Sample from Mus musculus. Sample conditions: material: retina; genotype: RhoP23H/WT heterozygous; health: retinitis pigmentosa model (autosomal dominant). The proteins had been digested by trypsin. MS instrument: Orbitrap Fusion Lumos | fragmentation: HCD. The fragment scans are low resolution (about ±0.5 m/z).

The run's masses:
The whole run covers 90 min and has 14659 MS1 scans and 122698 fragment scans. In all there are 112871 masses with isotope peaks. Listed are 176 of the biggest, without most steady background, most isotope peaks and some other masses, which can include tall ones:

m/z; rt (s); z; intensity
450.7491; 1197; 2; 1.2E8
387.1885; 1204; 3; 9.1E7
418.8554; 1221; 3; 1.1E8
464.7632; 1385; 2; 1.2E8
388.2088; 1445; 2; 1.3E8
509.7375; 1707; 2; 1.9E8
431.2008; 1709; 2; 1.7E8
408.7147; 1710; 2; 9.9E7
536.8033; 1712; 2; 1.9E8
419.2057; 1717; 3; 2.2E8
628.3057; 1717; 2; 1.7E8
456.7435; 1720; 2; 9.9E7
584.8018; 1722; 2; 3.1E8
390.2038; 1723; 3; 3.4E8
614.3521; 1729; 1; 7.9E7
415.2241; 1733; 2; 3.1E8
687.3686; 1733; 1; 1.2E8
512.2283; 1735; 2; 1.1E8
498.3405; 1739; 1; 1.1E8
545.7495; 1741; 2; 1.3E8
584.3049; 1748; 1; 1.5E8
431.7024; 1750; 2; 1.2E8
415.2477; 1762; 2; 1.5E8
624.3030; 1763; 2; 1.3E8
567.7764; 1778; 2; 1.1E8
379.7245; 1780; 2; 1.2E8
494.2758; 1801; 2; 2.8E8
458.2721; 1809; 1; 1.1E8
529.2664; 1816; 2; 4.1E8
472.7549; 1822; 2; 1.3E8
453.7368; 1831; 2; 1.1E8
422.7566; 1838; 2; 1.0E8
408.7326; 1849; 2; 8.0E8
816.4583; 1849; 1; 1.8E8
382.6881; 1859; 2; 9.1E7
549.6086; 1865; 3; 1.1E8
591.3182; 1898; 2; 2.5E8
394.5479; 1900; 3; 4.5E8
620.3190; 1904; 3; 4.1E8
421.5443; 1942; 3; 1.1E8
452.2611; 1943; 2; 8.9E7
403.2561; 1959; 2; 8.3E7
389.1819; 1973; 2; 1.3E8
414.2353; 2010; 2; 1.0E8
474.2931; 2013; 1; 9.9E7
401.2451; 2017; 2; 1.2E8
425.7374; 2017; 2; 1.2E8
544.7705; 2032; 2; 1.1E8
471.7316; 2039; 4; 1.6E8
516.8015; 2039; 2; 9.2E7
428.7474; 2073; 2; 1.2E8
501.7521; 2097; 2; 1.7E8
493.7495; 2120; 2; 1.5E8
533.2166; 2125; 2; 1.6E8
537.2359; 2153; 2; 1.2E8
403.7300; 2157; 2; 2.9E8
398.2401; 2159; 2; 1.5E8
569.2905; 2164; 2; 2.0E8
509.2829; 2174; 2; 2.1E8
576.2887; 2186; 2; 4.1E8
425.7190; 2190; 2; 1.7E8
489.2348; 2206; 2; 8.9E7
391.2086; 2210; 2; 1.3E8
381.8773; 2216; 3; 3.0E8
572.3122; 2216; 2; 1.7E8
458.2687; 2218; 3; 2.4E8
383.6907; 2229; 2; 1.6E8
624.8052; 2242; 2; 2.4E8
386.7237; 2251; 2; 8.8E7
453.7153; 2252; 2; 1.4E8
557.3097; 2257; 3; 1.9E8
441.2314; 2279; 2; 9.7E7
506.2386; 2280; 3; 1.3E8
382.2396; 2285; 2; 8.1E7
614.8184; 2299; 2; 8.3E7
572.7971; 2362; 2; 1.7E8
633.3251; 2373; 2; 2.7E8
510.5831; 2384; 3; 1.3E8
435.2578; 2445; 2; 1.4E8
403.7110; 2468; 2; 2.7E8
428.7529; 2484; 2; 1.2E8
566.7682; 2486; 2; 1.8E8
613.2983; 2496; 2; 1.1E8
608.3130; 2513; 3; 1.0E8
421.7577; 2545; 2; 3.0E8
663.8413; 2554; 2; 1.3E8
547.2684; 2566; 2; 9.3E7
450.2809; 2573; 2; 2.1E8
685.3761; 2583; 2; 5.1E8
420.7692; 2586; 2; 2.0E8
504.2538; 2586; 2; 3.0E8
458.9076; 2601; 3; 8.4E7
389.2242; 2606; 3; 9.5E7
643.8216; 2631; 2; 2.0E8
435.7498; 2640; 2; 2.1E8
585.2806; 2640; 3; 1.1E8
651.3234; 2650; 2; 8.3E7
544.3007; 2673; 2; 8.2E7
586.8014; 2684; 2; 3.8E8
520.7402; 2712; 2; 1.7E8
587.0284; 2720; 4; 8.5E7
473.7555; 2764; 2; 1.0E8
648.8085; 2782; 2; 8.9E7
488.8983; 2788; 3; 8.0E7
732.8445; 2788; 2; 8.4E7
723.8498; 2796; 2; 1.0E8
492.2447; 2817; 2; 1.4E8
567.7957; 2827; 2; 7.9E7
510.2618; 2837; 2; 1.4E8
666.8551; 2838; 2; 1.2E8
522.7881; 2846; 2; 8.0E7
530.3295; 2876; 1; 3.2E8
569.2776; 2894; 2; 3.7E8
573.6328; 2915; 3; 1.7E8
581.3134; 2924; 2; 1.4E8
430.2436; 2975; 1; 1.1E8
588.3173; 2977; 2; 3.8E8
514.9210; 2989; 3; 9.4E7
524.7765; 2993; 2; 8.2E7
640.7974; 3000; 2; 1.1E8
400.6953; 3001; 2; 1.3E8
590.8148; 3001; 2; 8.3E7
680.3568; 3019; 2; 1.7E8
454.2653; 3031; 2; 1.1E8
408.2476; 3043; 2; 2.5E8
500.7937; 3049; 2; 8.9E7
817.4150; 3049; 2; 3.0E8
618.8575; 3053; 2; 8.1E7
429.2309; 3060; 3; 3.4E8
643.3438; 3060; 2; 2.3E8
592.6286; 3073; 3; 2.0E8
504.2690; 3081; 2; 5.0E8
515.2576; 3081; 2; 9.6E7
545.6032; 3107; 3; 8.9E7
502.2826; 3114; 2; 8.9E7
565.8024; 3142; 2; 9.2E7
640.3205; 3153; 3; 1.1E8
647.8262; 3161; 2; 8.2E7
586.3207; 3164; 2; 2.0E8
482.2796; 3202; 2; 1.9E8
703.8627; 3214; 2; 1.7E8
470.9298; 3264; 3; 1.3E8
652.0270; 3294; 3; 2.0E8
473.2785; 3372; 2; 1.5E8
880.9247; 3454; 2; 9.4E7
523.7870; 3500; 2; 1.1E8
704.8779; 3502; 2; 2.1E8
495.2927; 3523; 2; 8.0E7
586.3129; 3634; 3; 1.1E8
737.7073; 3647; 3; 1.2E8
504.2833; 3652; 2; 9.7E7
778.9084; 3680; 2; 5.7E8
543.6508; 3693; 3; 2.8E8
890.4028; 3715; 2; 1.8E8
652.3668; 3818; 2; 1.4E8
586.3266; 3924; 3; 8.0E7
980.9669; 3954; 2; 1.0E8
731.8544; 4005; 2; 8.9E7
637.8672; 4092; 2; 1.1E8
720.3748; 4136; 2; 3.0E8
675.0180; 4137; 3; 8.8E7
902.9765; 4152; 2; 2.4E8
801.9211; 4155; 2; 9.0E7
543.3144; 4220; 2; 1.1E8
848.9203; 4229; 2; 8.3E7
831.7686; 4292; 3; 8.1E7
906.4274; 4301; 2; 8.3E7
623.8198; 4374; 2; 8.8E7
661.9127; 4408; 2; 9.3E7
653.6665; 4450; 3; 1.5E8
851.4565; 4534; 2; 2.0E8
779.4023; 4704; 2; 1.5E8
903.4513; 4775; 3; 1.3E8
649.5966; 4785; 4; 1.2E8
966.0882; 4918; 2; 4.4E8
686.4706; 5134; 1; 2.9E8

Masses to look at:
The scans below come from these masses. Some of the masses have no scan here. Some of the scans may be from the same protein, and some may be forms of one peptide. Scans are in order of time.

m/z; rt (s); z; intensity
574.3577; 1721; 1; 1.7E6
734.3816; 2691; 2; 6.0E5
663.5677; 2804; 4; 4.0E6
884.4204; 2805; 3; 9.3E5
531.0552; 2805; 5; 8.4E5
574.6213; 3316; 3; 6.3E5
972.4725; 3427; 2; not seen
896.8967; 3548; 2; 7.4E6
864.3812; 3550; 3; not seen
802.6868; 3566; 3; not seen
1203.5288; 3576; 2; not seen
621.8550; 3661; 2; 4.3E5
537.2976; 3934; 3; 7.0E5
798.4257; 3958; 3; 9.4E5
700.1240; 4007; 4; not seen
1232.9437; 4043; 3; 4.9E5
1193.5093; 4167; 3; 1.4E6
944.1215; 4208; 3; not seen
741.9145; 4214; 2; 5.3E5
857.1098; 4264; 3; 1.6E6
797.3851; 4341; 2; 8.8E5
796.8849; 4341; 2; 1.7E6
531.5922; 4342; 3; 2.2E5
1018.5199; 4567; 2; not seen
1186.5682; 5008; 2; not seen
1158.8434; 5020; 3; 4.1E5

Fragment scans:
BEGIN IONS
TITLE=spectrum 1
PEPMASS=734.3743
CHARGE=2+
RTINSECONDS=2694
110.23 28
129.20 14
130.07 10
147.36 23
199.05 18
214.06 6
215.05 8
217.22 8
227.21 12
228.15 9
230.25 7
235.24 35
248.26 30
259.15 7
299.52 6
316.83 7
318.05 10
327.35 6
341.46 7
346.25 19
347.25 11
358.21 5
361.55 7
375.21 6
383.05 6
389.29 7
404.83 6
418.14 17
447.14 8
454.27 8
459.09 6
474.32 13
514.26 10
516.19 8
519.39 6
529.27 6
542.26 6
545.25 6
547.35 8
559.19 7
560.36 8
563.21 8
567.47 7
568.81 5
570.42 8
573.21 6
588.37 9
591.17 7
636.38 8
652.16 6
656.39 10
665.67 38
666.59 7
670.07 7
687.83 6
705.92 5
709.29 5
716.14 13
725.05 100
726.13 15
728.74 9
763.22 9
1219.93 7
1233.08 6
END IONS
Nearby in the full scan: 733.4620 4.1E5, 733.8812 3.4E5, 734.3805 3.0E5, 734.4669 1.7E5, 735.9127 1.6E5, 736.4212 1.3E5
Possible sequences:
1. HPELNISEEGITK picked at isotope +1 80%
2. other 20%
Protein: Nucleolar transcription factor 1 (Ubtf, P25976), if the peptide is right
Marked peaks: y(1)-H2O 129.20 | y(1) 147.36 | b(2)-H2O 217.22 | y(2)-H2O 230.25 | b(2) 235.24 | y(2) 248.26 | b(3)-H2O 346.25 | y(3) 361.55 | y(4) 418.14 | y(5)-H2O 529.27 | y(5) 547.35 | a(5) 563.21 | y(12)-H2O 2+ 656.39 | y(12) 2+ 665.67 | parent-H2O 2+ 725.05 | y(7) 763.22

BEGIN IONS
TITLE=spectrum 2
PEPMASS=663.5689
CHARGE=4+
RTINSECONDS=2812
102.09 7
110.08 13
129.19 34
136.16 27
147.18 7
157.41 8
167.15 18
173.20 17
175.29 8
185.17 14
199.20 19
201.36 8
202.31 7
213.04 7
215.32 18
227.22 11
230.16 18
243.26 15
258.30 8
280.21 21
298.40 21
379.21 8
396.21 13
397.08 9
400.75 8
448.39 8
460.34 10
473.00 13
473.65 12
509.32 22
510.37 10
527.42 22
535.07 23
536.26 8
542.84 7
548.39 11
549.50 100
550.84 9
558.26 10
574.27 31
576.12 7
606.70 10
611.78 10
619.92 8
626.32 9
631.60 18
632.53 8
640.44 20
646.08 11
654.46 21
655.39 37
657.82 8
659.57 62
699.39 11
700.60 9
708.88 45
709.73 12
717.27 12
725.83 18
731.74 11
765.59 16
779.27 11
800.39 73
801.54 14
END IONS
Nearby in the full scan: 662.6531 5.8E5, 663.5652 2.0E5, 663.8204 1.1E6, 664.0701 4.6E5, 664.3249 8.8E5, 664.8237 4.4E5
Possible sequences:
1. KMSIQEYELIHQDKEDESC[Carbamidomethyl]LR 99%
Protein: Phosducin (Pdc, Q9QW08)
Marked peaks: imm. H 110.08 | imm. Y 136.16 | y(1) 175.29 | y(3) 448.39 | b(4) 460.34 | y(4) 535.07 | y(4) M+1 536.26 | y(10) 2+ 640.44 | b(6)-H2O 699.39 | y(11) 2+ 708.88 | b(6) 717.27 | y(12) 2+ 765.59 | y(6) 779.27

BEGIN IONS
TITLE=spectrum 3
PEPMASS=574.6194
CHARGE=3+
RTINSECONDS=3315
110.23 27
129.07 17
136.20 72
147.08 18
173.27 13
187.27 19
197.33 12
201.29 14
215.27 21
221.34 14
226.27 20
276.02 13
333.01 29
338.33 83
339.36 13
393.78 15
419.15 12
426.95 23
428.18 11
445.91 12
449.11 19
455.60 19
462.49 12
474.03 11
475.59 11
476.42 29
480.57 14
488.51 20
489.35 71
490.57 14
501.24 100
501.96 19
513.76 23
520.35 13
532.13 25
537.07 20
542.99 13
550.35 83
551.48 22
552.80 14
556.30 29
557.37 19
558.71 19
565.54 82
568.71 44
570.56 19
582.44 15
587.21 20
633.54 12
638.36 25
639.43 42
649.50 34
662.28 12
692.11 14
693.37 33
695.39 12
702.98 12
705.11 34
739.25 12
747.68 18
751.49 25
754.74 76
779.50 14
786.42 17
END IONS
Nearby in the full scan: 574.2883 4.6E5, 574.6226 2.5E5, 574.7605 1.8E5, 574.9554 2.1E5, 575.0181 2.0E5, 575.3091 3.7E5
Possible sequences:
1. YGPQFTLQHVPDYR picked at isotope +1 75%
2. YGPQFTLQ[Deamidated]HVPDYR 10%
3. YGPQ[Deamidated]FTLQHVPDYR 5%
Protein: Protocadherin gamma B8 (Pcdhgb8, Q91XX2)
Marked peaks, taking the likeliest candidate: imm. H 110.23 | imm. Y 136.20 | b(2) 221.34 | y(2) 338.33 | y(12) 3+ 501.24 | b(9) 2+ 537.07 | y(4) 550.35 | y(4) M+1 551.48 | parent-H2O 3+ 568.71 | y(10) 2+ 638.36 | y(5) 649.50 | y(13) 2+ 779.50 | y(6) 786.42

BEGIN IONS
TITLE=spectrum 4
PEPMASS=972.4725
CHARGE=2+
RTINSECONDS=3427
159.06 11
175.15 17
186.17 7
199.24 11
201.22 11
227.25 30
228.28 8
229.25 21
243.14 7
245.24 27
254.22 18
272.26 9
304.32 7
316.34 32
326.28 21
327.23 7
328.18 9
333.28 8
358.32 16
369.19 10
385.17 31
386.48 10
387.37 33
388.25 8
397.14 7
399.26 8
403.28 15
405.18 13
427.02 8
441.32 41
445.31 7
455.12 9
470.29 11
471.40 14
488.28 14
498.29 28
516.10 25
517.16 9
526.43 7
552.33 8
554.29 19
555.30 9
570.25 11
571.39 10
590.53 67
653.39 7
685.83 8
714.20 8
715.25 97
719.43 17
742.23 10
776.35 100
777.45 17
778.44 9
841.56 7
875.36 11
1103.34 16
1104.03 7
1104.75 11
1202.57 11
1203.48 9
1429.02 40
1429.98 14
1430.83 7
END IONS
Possible sequences:
1. ASIDEPEVDIVGEGQTER 90%
Protein: ABC-type organic anion transporter ABCA8B (Abca8b, Q8K440)
Marked peaks: b(2) 159.06 | y(1) 175.15 | b(3)-H2O 254.22 | b(3) 272.26 | y(2) 304.32 | b(4)-H2O 369.19 | b(4) 387.37 | y(3) 405.18 | a(5) 488.28 | b(5)-H2O 498.29 | b(5) 516.10 | b(5) M+1 517.16 | y(10) 2+ 552.33 | y(5) 590.53 | a(7) 714.20 | y(13) 2+ 715.25 | y(6) 719.43 | b(7) 742.23 | y(7) 776.35 | y(7) M+1 777.45 | b(8) 841.56 | y(8) 875.36 | y(10) 1103.34 | y(11) 1202.57 | y(11) M+1 1203.48 | y(13) 1429.02 | y(13) M+1 1429.98

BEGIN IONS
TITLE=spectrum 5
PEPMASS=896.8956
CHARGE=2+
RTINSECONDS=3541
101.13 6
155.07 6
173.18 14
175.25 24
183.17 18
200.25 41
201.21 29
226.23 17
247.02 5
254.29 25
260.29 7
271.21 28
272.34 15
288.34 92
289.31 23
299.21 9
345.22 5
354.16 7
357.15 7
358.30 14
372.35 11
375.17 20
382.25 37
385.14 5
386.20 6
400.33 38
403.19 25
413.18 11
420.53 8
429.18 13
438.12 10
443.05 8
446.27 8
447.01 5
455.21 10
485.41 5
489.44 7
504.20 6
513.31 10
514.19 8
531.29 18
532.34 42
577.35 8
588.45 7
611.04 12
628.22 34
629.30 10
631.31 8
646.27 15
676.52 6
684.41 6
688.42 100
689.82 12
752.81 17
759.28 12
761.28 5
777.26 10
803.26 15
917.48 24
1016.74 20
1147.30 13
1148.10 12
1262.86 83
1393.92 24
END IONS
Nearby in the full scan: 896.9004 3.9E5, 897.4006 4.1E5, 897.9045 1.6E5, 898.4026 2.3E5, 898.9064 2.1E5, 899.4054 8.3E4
Possible sequences:
1. EAAQMDMVNDGVEDLR 99%
Protein: Glutathione S-transferase P 1 (Gstp1, P19157)
Marked peaks: a(2) 173.18 | y(1) 175.25 | b(2)-H2O 183.17 | b(3)-H2O 254.29 | y(2)-NH3 271.21 | y(2) 288.34 | a(4) 372.35 | b(4)-H2O 382.25 | y(3)-H2O 385.14 | y(3)-NH3 386.20 | b(4) 400.33 | y(3) 403.19 | b(5)-H2O 513.31 | b(5) 531.29 | y(4) 532.34 | b(6)-H2O 628.22 | y(5) 631.31 | b(6) 646.27 | y(6) 688.42 | b(7)-H2O 759.28 | b(7) 777.26 | y(8) 917.48 | y(9) 1016.74 | y(11) 1262.86 | y(12) 1393.92

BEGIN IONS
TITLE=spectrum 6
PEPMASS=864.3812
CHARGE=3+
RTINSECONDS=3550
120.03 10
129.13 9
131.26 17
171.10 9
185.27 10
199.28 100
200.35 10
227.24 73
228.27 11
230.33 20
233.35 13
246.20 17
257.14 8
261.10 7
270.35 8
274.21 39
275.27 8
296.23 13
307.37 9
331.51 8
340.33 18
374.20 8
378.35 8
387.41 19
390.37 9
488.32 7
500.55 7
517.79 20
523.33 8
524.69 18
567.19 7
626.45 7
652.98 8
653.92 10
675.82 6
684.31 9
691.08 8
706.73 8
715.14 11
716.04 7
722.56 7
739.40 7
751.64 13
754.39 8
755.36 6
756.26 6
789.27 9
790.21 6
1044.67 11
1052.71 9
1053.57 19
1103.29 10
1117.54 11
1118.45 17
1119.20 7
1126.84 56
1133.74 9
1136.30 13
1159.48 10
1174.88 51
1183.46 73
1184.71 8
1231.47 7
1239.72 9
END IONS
Possible sequences: not identified

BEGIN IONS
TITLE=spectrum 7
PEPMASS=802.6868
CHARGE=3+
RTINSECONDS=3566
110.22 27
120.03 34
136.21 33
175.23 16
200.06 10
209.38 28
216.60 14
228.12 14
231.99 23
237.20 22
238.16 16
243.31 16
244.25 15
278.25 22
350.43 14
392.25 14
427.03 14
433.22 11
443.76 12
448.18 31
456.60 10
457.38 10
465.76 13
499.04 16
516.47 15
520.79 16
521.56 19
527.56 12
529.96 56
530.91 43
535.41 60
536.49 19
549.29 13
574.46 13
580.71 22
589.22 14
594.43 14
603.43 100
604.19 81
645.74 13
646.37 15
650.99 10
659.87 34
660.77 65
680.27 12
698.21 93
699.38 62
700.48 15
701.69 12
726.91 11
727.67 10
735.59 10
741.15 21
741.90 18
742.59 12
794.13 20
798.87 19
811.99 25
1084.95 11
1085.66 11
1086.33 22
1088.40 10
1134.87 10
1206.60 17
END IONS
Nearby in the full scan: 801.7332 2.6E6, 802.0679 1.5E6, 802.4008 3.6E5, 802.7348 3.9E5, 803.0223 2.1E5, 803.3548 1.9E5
Possible sequences:
1. C[Carbamidomethyl]HEHYTTEFLYNLYSSEGR 99%
Protein: ATP-dependent 6-phosphofructokinase, liver type (Pfkl, P12382)
Marked peaks: imm. H 110.22 | imm. F 120.03 | imm. Y 136.21 | y(1) 175.23 | y(2) 231.99 | b(3) 427.03 | y(4) 448.18 | b(8) 2+ 529.96 | y(5) 535.41 | y(5) M+1 536.49 | b(9) 2+ 603.43 | b(10) 2+ 659.87 | y(16) 3+ 660.77 | y(6)-H2O 680.27 | y(6) 698.21 | b(11) 2+ 741.15 | y(9) 1088.40

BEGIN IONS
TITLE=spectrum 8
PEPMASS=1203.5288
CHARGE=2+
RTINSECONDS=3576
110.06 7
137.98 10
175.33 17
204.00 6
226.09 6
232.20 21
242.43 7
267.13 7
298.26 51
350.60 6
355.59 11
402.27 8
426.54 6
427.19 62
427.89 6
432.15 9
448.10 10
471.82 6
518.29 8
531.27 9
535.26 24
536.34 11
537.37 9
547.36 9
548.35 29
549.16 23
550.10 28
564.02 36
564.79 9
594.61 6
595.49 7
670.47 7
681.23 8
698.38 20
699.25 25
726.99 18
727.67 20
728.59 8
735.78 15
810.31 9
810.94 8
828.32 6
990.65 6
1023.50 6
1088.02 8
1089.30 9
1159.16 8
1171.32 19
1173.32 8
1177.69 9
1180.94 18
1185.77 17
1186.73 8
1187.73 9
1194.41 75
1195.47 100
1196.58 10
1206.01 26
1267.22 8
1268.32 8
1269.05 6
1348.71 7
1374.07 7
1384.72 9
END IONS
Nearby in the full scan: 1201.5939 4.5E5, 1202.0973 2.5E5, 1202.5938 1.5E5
Same neutral mass as scan 7, at another charge and at about the same time. The peaks in common include that scan's b(3), y(1), y(2), y(4), y(5) and y(6).
Possible sequences:
1. C[Carbamidomethyl]HEHYTTEFLYNLYSSEGR 99%
Protein: ATP-dependent 6-phosphofructokinase, liver type (Pfkl, P12382)
Marked peaks: imm. H 110.06 | y(1) 175.33 | y(2) 232.20 | b(2) 298.26 | b(3) 427.19 | y(4) 448.10 | y(5)-NH3 518.29 | y(5) 535.26 | b(4) 564.02 | y(6)-NH3 681.23 | y(6) 698.38 | a(5) 699.25 | b(6)-H2O 810.31 | b(6) 828.32 | y(16) 2+ 990.65 | b(16) 2+ 1023.50 | b(17) 2+ 1088.02 | parent-H2O 2+ 1194.41 | parent-NH3 2+ 1195.47 | y(11) 1348.71

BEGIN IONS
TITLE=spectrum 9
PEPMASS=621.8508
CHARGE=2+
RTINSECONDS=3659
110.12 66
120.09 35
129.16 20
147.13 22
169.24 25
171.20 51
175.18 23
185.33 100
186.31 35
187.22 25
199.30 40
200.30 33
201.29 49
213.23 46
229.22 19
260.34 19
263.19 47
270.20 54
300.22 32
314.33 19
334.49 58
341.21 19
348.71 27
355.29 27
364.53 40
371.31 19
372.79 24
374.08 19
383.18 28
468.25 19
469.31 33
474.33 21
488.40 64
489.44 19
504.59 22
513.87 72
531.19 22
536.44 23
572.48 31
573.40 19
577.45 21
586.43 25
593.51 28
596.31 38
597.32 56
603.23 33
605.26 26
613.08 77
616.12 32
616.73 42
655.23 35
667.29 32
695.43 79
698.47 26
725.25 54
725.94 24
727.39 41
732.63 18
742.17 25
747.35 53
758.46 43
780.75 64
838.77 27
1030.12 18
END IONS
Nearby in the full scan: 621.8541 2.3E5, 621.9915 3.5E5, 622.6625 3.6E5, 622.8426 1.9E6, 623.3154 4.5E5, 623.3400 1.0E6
Possible sequences:
1. VLGLLDEENIK 99%
Protein: ABC-type organic anion transporter ABCA8B (Abca8b, Q8K440)
Marked peaks: y(1)-H2O 129.16 | y(1) 147.13 | a(2) 185.33 | b(2) 213.23 | y(2) 260.34 | b(3) 270.20 | a(4) 355.29 | y(3) or y(6) 2+ 374.08 | b(4) 383.18 | y(10) 2+ 572.48 | b(6)-H2O 593.51 | parent-H2O 2+ 613.08 | y(6) 747.35

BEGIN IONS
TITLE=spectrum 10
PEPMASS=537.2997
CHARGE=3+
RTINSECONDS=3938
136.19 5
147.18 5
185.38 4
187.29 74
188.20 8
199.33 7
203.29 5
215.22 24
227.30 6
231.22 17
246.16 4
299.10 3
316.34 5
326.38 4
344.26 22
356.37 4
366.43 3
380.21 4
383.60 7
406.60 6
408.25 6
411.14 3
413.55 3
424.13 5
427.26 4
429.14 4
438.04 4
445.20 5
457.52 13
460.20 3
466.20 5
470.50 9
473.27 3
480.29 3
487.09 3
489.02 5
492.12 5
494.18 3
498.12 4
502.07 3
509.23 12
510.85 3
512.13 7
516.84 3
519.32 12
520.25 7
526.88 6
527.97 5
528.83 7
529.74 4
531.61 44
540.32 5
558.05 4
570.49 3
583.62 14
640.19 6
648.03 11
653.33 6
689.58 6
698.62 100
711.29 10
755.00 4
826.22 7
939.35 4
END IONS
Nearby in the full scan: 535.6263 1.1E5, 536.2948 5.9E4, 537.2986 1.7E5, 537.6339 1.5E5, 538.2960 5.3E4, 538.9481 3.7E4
Possible sequences:
1. TLTELILDAQEHVK 99%
Protein: Nucleolar transcription factor 1 (Ubtf, P25976)
Marked peaks: a(2) 187.29 | b(2) 215.22 | y(2) 246.16 | y(7) 2+ 413.55 | b(4) 445.20 | y(8) 2+ 470.50 | y(4)-H2O 494.18 | y(4) 512.13 | y(9) 2+ 526.88 | parent-H2O 3+ 531.61 | y(10) 2+ 583.62 | y(5) 640.19 | y(11) 2+ 648.03 | y(12) 2+ 698.62 | y(6) 711.29 | y(13) 2+ 755.00 | y(7) 826.22 | y(8) 939.35

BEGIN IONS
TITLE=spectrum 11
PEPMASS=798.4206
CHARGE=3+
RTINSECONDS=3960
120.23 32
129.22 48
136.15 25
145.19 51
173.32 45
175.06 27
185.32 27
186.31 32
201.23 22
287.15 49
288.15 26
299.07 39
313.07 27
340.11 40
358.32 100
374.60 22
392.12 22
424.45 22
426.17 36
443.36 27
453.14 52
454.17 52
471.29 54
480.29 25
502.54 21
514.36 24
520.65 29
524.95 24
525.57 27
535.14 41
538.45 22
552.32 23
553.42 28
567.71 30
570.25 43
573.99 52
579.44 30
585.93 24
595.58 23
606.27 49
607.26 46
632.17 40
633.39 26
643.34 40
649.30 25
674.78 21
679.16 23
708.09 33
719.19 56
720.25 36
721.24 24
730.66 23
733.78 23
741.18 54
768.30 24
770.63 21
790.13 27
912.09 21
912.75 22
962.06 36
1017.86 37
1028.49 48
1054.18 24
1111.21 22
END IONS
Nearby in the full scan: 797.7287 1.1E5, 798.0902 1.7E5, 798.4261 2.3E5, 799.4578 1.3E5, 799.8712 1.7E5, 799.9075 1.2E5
Possible sequences:
1. TANALVSTSFDEKPVIIASC[Carbamidomethyl]LR picked at isotope +1 35%
2. other 65%
Protein: ABC-type organic anion transporter ABCA8B (Abca8b, Q8K440), if the peptide is right
Marked peaks: imm. F 120.23 | a(2) 145.19 | y(1) 175.06 | b(3) 287.15 | b(4)-H2O 340.11 | b(4) 358.32 | b(5) 471.29 | y(4) 535.14 | b(6)-H2O 552.32 | b(6) 570.25 | y(5) 606.27 | y(11) 2+ 643.34 | y(18) 3+ 679.16 | y(6) 719.19 | y(16) 2+ 912.09 | y(18) 2+ 1017.86 | y(9) 1028.49

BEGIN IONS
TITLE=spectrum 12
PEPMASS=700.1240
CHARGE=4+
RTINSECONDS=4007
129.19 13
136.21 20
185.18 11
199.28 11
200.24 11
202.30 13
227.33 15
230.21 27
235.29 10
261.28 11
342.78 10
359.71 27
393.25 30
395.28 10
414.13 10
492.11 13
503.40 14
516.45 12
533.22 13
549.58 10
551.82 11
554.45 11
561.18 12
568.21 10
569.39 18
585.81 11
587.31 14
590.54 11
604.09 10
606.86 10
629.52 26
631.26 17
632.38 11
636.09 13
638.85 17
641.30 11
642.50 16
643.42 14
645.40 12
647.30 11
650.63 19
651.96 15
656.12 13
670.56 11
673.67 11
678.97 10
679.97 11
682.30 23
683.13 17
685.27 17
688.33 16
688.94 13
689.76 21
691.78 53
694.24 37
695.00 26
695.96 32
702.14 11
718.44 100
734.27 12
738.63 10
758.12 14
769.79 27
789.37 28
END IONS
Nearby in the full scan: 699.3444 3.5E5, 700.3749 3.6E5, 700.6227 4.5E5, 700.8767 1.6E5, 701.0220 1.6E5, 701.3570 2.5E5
Possible sequences:
1. NDYVK[Carbamyl]ALPGHLKPFETLLSQNQGGK 75%
2. NDYVKALPGHLK[Carbamyl]PFETLLSQNQGGK 10%
3. other 15%
These differ only in where the modification sits.
Protein: Glutathione S-transferase P 1 (Gstp1, P19157) (or a close relative)
Marked peaks, taking the likeliest candidate: y(1)-H2O 129.19 | imm. Y 136.21 | b(2) 230.21 | y(3) 261.28 | b(3) 393.25 | y(5) 503.40 | y(6) 631.26 | b(18) 3+ 694.24 | parent-H2O 4+ 695.96 | y(7) 718.44

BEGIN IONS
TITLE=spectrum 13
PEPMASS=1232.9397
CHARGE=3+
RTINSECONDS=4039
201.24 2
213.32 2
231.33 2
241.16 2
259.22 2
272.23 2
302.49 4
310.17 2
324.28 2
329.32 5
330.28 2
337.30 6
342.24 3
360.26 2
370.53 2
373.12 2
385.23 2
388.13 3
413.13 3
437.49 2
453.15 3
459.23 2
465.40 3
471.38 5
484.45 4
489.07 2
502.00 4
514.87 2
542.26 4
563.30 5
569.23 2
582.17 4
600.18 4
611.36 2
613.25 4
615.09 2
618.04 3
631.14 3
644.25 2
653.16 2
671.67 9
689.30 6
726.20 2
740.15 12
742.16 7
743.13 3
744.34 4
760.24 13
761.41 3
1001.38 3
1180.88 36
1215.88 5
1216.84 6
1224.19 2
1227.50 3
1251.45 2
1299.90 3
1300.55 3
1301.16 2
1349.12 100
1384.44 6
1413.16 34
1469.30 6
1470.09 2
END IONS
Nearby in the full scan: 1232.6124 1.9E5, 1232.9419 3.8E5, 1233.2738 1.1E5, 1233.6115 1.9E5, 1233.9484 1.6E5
Possible sequences: unknown

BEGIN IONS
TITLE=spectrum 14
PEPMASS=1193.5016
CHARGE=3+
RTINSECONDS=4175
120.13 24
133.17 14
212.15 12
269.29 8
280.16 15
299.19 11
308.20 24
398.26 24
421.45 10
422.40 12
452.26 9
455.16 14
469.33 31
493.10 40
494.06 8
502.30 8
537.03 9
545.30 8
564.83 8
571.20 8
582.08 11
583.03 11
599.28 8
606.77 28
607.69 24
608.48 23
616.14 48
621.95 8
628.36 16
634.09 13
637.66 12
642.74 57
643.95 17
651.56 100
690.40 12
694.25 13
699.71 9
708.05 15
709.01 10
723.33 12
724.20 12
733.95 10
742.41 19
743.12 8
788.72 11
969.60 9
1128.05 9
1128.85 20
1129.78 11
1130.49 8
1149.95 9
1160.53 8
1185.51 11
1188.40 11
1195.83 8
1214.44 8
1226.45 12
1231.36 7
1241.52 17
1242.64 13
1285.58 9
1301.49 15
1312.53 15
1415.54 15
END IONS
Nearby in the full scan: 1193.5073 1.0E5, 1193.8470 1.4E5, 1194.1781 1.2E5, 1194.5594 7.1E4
Possible sequences:
1. QTFTGHESDIN[Deamidated]AIC[Carbamidomethyl]FFPNGEAIC[Carbamidomethyl]TGSDDASC[Carbamidomethyl]R 55%
2. QTFTGHESDINAIC[Carbamidomethyl]FFPN[Deamidated]GEAIC[Carbamidomethyl]TGSDDASC[Carbamidomethyl]R 5%
3. other 40%
These differ only in where the modification sits.
Protein: Guanine nucleotide-binding protein G(I)/G(S)/G(T) subunit beta-3 (Gnb3, Q61011), if the peptide is right
Marked peaks, taking the likeliest candidate: imm. F 120.13 | y(3) 422.40 | y(4) 493.10 | y(4) M+1 494.06 | b(9) 2+ 502.30 | y(10) 2+ 564.83 | b(11) 2+ 616.14 | b(12) 2+ 651.56 | y(6) 723.33 | b(21)-H2O 2+ 1160.53 | b(11)-NH3 1214.44 | b(22) 2+ 1226.45 | b(11) 1231.36 | y(11) 1241.52 | y(11) M+1 1242.64 | b(12)-NH3 1285.58 | y(12) 1312.53 | b(13) 1415.54

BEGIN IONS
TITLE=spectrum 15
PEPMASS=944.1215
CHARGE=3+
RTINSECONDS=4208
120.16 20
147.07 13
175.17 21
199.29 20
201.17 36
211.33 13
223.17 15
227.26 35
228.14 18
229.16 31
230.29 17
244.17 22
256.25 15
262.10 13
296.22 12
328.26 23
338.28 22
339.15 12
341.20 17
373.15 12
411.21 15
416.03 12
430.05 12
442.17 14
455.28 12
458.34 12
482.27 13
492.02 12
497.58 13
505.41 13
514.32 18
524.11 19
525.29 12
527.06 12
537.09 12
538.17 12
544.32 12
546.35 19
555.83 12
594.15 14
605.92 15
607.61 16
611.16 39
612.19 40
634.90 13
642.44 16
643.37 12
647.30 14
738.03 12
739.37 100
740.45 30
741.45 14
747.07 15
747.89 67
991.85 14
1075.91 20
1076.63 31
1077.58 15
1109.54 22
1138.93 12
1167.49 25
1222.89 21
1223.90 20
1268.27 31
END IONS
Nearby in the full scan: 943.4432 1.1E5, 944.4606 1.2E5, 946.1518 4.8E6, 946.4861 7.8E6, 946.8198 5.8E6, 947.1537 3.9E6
Possible sequences:
1. GAFNFDKETVINPETGEQ[Deamidated]IQSWYR 65%
2. GAFNFDKETVINPETGEQIQ[Deamidated]SWYR 25%
These differ only in where the modification sits.
Protein: Dipeptidyl peptidase 3 (Dpp3, Q99KK7)
Marked peaks, taking the likeliest candidate: imm. F 120.16 | y(1) 175.17 | y(2) 338.28 | b(4)-NH3 373.15 | b(8) 2+ 455.28 | y(3) 524.11 | b(5) 537.09 | y(4) 611.16 | b(11) 2+ 612.19 | y(10) 2+ 634.90 | y(5) 739.37 | y(5) M+1 740.45 | y(12) 2+ 747.89 | b(10) 1109.54 | y(9) 1167.49 | y(10) 1268.27

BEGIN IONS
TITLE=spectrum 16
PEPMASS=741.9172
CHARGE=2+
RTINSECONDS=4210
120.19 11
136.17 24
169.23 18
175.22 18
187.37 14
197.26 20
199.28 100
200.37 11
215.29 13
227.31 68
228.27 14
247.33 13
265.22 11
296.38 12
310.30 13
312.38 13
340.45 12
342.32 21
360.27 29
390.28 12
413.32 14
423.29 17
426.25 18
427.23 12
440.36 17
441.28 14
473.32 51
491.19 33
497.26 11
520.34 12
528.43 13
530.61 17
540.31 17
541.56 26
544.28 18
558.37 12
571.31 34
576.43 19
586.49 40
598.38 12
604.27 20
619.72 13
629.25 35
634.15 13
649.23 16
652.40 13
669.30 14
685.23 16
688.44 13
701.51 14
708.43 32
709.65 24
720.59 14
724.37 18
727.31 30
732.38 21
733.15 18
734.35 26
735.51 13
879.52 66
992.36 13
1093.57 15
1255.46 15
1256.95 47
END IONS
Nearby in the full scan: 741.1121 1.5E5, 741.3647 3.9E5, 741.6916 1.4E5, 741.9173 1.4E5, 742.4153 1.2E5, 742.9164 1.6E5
Possible sequences:
1. LLYTLPLETTYR 99%
Protein: ABC-type organic anion transporter ABCA8B (Abca8b, Q8K440)
Marked peaks: imm. Y 136.17 | y(1) 175.22 | a(2) 199.28 | b(2) 227.31 | b(3) 390.28 | y(7) 2+ 440.36 | b(4)-H2O 473.32 | b(4) 491.19 | y(4) 540.31 | a(5) 576.43 | b(5)-H2O 586.49 | b(5) 604.27 | y(10) 2+ 629.25 | y(5)-NH3 652.40 | y(5) 669.30 | b(6) 701.51 | y(7) 879.52 | y(9) 1093.57 | y(10) 1256.95

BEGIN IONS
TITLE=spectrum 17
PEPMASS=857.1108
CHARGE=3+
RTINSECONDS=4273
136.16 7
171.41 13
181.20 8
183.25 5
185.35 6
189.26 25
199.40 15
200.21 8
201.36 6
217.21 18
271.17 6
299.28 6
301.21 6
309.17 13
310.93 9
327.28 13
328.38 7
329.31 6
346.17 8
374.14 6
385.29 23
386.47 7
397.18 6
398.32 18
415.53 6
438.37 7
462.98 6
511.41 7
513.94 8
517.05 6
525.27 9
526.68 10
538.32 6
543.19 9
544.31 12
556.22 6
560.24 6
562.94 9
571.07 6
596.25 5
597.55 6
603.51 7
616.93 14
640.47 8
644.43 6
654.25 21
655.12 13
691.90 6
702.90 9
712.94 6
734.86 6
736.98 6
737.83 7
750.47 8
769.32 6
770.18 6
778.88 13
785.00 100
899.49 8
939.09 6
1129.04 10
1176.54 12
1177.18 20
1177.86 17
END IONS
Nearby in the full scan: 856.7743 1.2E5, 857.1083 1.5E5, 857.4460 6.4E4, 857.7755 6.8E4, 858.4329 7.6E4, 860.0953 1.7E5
Possible sequences:
1. SEPTQALELTEDDIKEDGIVPLR picked at isotope +1 85%
2. other 15%
Protein: Thioredoxin-like protein 1 (Txnl1, Q8CDN6)
Marked peaks: b(2) 217.21 | y(2)-NH3 271.17 | y(5) 2+ 299.28 | y(3) 385.29 | y(3) M+1 386.47 | b(4)-H2O 397.18 | y(9) 2+ 513.94 | b(5)-H2O 525.27 | b(5) 543.19 | b(6)-H2O 596.25 | y(5) 597.55 | y(6) 654.25 | y(7) 769.32 | y(21) 3+ 785.00 | y(21) 2+ 1176.54

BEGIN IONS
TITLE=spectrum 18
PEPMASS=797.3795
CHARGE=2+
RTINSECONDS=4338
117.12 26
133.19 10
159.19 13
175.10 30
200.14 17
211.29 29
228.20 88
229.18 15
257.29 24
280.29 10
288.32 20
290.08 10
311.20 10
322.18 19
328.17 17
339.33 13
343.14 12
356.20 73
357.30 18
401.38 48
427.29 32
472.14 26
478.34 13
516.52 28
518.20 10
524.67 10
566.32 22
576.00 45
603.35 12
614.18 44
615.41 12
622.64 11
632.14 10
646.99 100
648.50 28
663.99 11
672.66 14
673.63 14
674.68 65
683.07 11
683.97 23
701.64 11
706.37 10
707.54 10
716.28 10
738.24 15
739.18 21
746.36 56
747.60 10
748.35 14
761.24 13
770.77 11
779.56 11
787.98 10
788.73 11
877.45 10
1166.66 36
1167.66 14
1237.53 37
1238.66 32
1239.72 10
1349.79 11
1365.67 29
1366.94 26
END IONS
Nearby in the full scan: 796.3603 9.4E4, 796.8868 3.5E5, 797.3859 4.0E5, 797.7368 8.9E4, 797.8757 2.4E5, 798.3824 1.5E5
Possible sequences:
1. VQQAC[Carbamidomethyl]EMVMDILR picked at isotope +1 90%
Protein: Far upstream element-binding protein 2 (Khsrp, Q3U0V1)
Marked peaks: y(1) 175.10 | a(2) 200.14 | b(2)-NH3 211.29 | b(2) 228.20 | y(2) 288.32 | a(3) 328.17 | b(3)-NH3 339.33 | b(3) 356.20 | b(3) M+1 357.30 | y(3) 401.38 | b(4) 427.29 | y(4) 516.52 | b(6) 716.28 | y(6) 746.36 | parent-H2O 2+ 787.98 | y(7) 877.45 | y(9) 1166.66 | y(9) M+1 1167.66 | y(10) 1237.53 | y(10) M+1 1238.66 | y(11) 1365.67

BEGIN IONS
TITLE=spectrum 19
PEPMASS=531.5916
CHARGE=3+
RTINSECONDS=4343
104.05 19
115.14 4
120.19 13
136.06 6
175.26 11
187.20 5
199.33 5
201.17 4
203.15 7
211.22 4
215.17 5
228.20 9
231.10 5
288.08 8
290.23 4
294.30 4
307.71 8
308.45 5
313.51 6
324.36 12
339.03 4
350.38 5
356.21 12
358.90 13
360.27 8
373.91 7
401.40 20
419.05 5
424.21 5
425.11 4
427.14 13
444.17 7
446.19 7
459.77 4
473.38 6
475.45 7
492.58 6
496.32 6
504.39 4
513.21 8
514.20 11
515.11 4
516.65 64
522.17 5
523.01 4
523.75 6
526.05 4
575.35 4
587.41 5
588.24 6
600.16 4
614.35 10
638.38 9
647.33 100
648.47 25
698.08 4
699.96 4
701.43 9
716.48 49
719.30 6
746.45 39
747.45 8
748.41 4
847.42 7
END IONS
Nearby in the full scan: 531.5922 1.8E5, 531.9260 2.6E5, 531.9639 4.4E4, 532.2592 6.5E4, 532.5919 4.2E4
Possible sequences:
1. VQQAC[Carbamidomethyl]EMVMDILR 99%
Protein: Far upstream element-binding protein 2 (Khsrp, Q3U0V1)
Marked peaks: imm. M 104.05 | y(1) 175.26 | b(2) 228.20 | y(5) 2+ 324.36 | b(3) 356.21 | b(6) 2+ 358.90 | y(6) 2+ 373.91 | y(3) 401.40 | b(4) 427.14 | y(4) 516.65 | b(5) 587.41 | y(5) 647.33 | y(5) M+1 648.47 | b(6) 716.48 | y(6) 746.45 | b(7) 847.42

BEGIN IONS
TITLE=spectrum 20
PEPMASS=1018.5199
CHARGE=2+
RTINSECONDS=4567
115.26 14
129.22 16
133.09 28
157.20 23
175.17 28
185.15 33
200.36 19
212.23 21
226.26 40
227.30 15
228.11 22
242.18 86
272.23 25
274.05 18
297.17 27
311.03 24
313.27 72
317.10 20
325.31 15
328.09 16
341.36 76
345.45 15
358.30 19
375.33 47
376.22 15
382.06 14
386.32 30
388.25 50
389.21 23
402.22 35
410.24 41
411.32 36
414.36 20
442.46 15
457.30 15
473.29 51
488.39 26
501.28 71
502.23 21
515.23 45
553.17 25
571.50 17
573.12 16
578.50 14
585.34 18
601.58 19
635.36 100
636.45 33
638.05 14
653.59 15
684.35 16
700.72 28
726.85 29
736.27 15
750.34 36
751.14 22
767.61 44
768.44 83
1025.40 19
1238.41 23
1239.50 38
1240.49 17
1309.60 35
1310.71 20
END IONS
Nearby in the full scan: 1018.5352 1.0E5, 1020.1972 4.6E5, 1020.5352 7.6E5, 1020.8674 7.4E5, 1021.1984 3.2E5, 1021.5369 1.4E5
Possible sequences:
1. IAGVC[Carbamidomethyl]PQAN[Deamidated]VQFDFLTVR 80%
2. IAGVC[Carbamidomethyl]PQ[Deamidated]ANVQFDFLTVR 5%
3. other 15%
Protein: ABC-type organic anion transporter ABCA8B (Abca8b, Q8K440)
Marked peaks, taking the likeliest candidate: a(2) or y(1)-H2O 157.20 | y(1) 175.17 | b(2) 185.15 | b(3) 242.18 | y(2) 274.05 | a(4) 313.27 | b(4) 341.36 | y(3)-NH3 358.30 | y(3) 375.33 | y(3) M+1 376.22 | a(5) 473.29 | y(4) 488.39 | b(5) 501.28 | b(5) M+1 502.23 | y(5) 635.36 | y(5) M+1 636.45 | y(6) 750.34 | y(6) M+1 751.14 | y(13) 2+ 768.44 | y(8) 1025.40 | y(10) 1239.50 | y(10) M+1 1240.49

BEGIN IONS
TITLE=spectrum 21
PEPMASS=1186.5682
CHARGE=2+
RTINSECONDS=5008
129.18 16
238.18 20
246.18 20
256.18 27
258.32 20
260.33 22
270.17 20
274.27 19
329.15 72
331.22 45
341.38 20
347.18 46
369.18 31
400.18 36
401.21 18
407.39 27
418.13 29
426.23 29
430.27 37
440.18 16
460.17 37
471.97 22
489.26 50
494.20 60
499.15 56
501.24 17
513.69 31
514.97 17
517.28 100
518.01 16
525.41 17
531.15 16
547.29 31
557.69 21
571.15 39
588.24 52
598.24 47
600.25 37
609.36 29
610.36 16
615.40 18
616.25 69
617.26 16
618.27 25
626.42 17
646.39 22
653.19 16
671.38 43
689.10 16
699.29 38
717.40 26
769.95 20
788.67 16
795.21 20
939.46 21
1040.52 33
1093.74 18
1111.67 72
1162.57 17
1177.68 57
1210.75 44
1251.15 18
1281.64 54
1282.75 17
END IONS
Possible sequences:
1. VSC[Carbamidomethyl]LGVTADGMAVATGSWDSFLK 99%
Protein: Guanine nucleotide-binding protein G(I)/G(S)/G(T) subunit beta-3 (Gnb3, Q61011)
Marked peaks: y(1)-H2O 129.18 | y(2) 260.33 | b(3)-H2O 329.15 | b(3) 347.18 | y(3) 407.39 | b(4) 460.17 | a(5) 489.26 | y(4) 494.20 | b(5)-H2O 499.15 | b(5) 517.28 | b(6)-H2O 598.24 | y(5) 609.36 | b(6) 616.25 | b(6) M+1 617.26 | b(7)-H2O 699.29 | b(7) 717.40 | y(6) 795.21 | y(8) 939.46 | y(9) 1040.52 | y(10) 1111.67 | b(12) 1162.57 | parent-H2O 2+ 1177.68 | y(11) 1210.75 | y(12) 1281.64 | y(12) M+1 1282.75

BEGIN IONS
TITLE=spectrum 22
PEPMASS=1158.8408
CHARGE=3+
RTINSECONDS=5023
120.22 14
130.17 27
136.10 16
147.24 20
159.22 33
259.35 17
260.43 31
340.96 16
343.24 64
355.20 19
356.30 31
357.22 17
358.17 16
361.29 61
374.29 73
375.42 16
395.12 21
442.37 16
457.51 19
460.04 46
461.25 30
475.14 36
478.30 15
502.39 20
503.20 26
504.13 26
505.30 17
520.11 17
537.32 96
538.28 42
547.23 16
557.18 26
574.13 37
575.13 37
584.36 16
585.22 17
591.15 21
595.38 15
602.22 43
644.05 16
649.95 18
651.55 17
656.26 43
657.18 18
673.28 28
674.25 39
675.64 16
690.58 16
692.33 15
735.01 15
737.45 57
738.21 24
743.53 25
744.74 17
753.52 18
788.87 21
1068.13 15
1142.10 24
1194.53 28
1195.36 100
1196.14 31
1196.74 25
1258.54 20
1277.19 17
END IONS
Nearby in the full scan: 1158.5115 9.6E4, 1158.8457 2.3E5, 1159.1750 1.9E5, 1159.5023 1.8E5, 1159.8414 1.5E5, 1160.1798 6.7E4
Possible sequences:
1. SSWVMTC[Carbamidomethyl]AYAPSGNFVAC[Carbamidomethyl]GGLDN[Deamidated]MC[Carbamidomethyl]SIYNLK 45%
2. SSWVMTC[Carbamidomethyl]AYAPSGNFVAC[Carbamidomethyl]GGLDNMC[Carbamidomethyl]SIYNLK picked at isotope +1 25%
3. SSWVMTC[Carbamidomethyl]AYAPSGN[Deamidated]FVAC[Carbamidomethyl]GGLDNMC[Carbamidomethyl]SIYNLK 5%
4. other 25%
Protein: Guanine nucleotide-binding protein G(I)/G(S)/G(T) subunit beta-3 (Gnb3, Q61011), if the peptide is right
Marked peaks, taking the likeliest candidate: imm. F 120.22 | y(1)-NH3 130.17 | imm. Y 136.10 | y(1) 147.24 | imm. W 159.22 | y(2) 260.43 | b(3)-H2O 343.24 | y(3)-H2O 356.30 | b(3) 361.29 | y(3) 374.29 | y(3) M+1 375.42 | b(4) 460.04 | y(4) 537.32 | y(4) M+1 538.28 | b(5) 591.15 | b(6)-H2O 674.25 | b(6) 692.33 | y(6) 737.45 | y(13) 2+ 743.53 | y(22) 2+ 1195.36 | y(10) 1258.54

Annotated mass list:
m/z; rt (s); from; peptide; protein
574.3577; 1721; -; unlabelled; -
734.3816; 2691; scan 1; HPELNISEEGITK picked at isotope +1 (uncertain); Ubtf, if the peptide is right
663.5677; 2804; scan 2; KMSIQEYELIHQDKEDESC[Carbamidomethyl]LR; Pdc
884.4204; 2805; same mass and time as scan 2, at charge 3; KMSIQEYELIHQDKEDESC[Carbamidomethyl]LR; Pdc
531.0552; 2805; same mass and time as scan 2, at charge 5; KMSIQEYELIHQDKEDESC[Carbamidomethyl]LR; Pdc
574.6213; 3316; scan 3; YGPQFTLQHVPDYR picked at isotope +1 (modification uncertain); Pcdhgb8
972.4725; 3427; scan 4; ASIDEPEVDIVGEGQTER; Abca8b
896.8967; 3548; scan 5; EAAQMDMVNDGVEDLR; Gstp1
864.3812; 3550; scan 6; unlabelled; -
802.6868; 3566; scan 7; C[Carbamidomethyl]HEHYTTEFLYNLYSSEGR; Pfkl
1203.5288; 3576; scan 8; C[Carbamidomethyl]HEHYTTEFLYNLYSSEGR; Pfkl
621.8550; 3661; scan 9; VLGLLDEENIK; Abca8b
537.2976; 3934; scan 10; TLTELILDAQEHVK; Ubtf
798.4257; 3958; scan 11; TANALVSTSFDEKPVIIASC[Carbamidomethyl]LR picked at isotope +1 (only a guess); Abca8b, if the peptide is right
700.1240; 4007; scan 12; NDYVK[Carbamyl]ALPGHLKPFETLLSQNQGGK (site uncertain); Gstp1 (or a close relative)
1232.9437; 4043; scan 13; unlabelled; -
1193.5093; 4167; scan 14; QTFTGHESDIN[Deamidated]AIC[Carbamidomethyl]FFPNGEAIC[Carbamidomethyl]TGSDDASC[Carbamidomethyl]R (uncertain); Gnb3, if the peptide is right
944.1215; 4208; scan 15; GAFNFDKETVINPETGEQ[Deamidated]IQSWYR (site uncertain); Dpp3
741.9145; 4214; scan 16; LLYTLPLETTYR; Abca8b
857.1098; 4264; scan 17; SEPTQALELTEDDIKEDGIVPLR picked at isotope +1; Txnl1
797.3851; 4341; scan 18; VQQAC[Carbamidomethyl]EMVMDILR picked at isotope +1; Khsrp
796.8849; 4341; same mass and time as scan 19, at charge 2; VQQAC[Carbamidomethyl]EMVMDILR; Khsrp
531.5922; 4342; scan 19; VQQAC[Carbamidomethyl]EMVMDILR; Khsrp
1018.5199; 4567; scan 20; IAGVC[Carbamidomethyl]PQAN[Deamidated]VQFDFLTVR (uncertain); Abca8b
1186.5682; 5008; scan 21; VSC[Carbamidomethyl]LGVTADGMAVATGSWDSFLK; Gnb3
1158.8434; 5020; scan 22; SSWVMTC[Carbamidomethyl]AYAPSGNFVAC[Carbamidomethyl]GGLDN[Deamidated]MC[Carbamidomethyl]SIYNLK (only a guess); Gnb3, if the peptide is right

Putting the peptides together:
- Scans 4, 9, 16 and 20: 4 peptides of ABC-type organic anion transporter ABCA8B (Abca8b, Q8K440). These scans cover residues 104-114, 558-575, 745-756 and 793-810 of its 1620 residues. Scan 11 may belong here too.
- Scans 5 and 12: 2 peptides of Glutathione S-transferase P 1 (Gstp1, P19157). These scans cover residues 86-101 and 117-141 of its 210 residues. 1 of the peptides could also come from a close relative.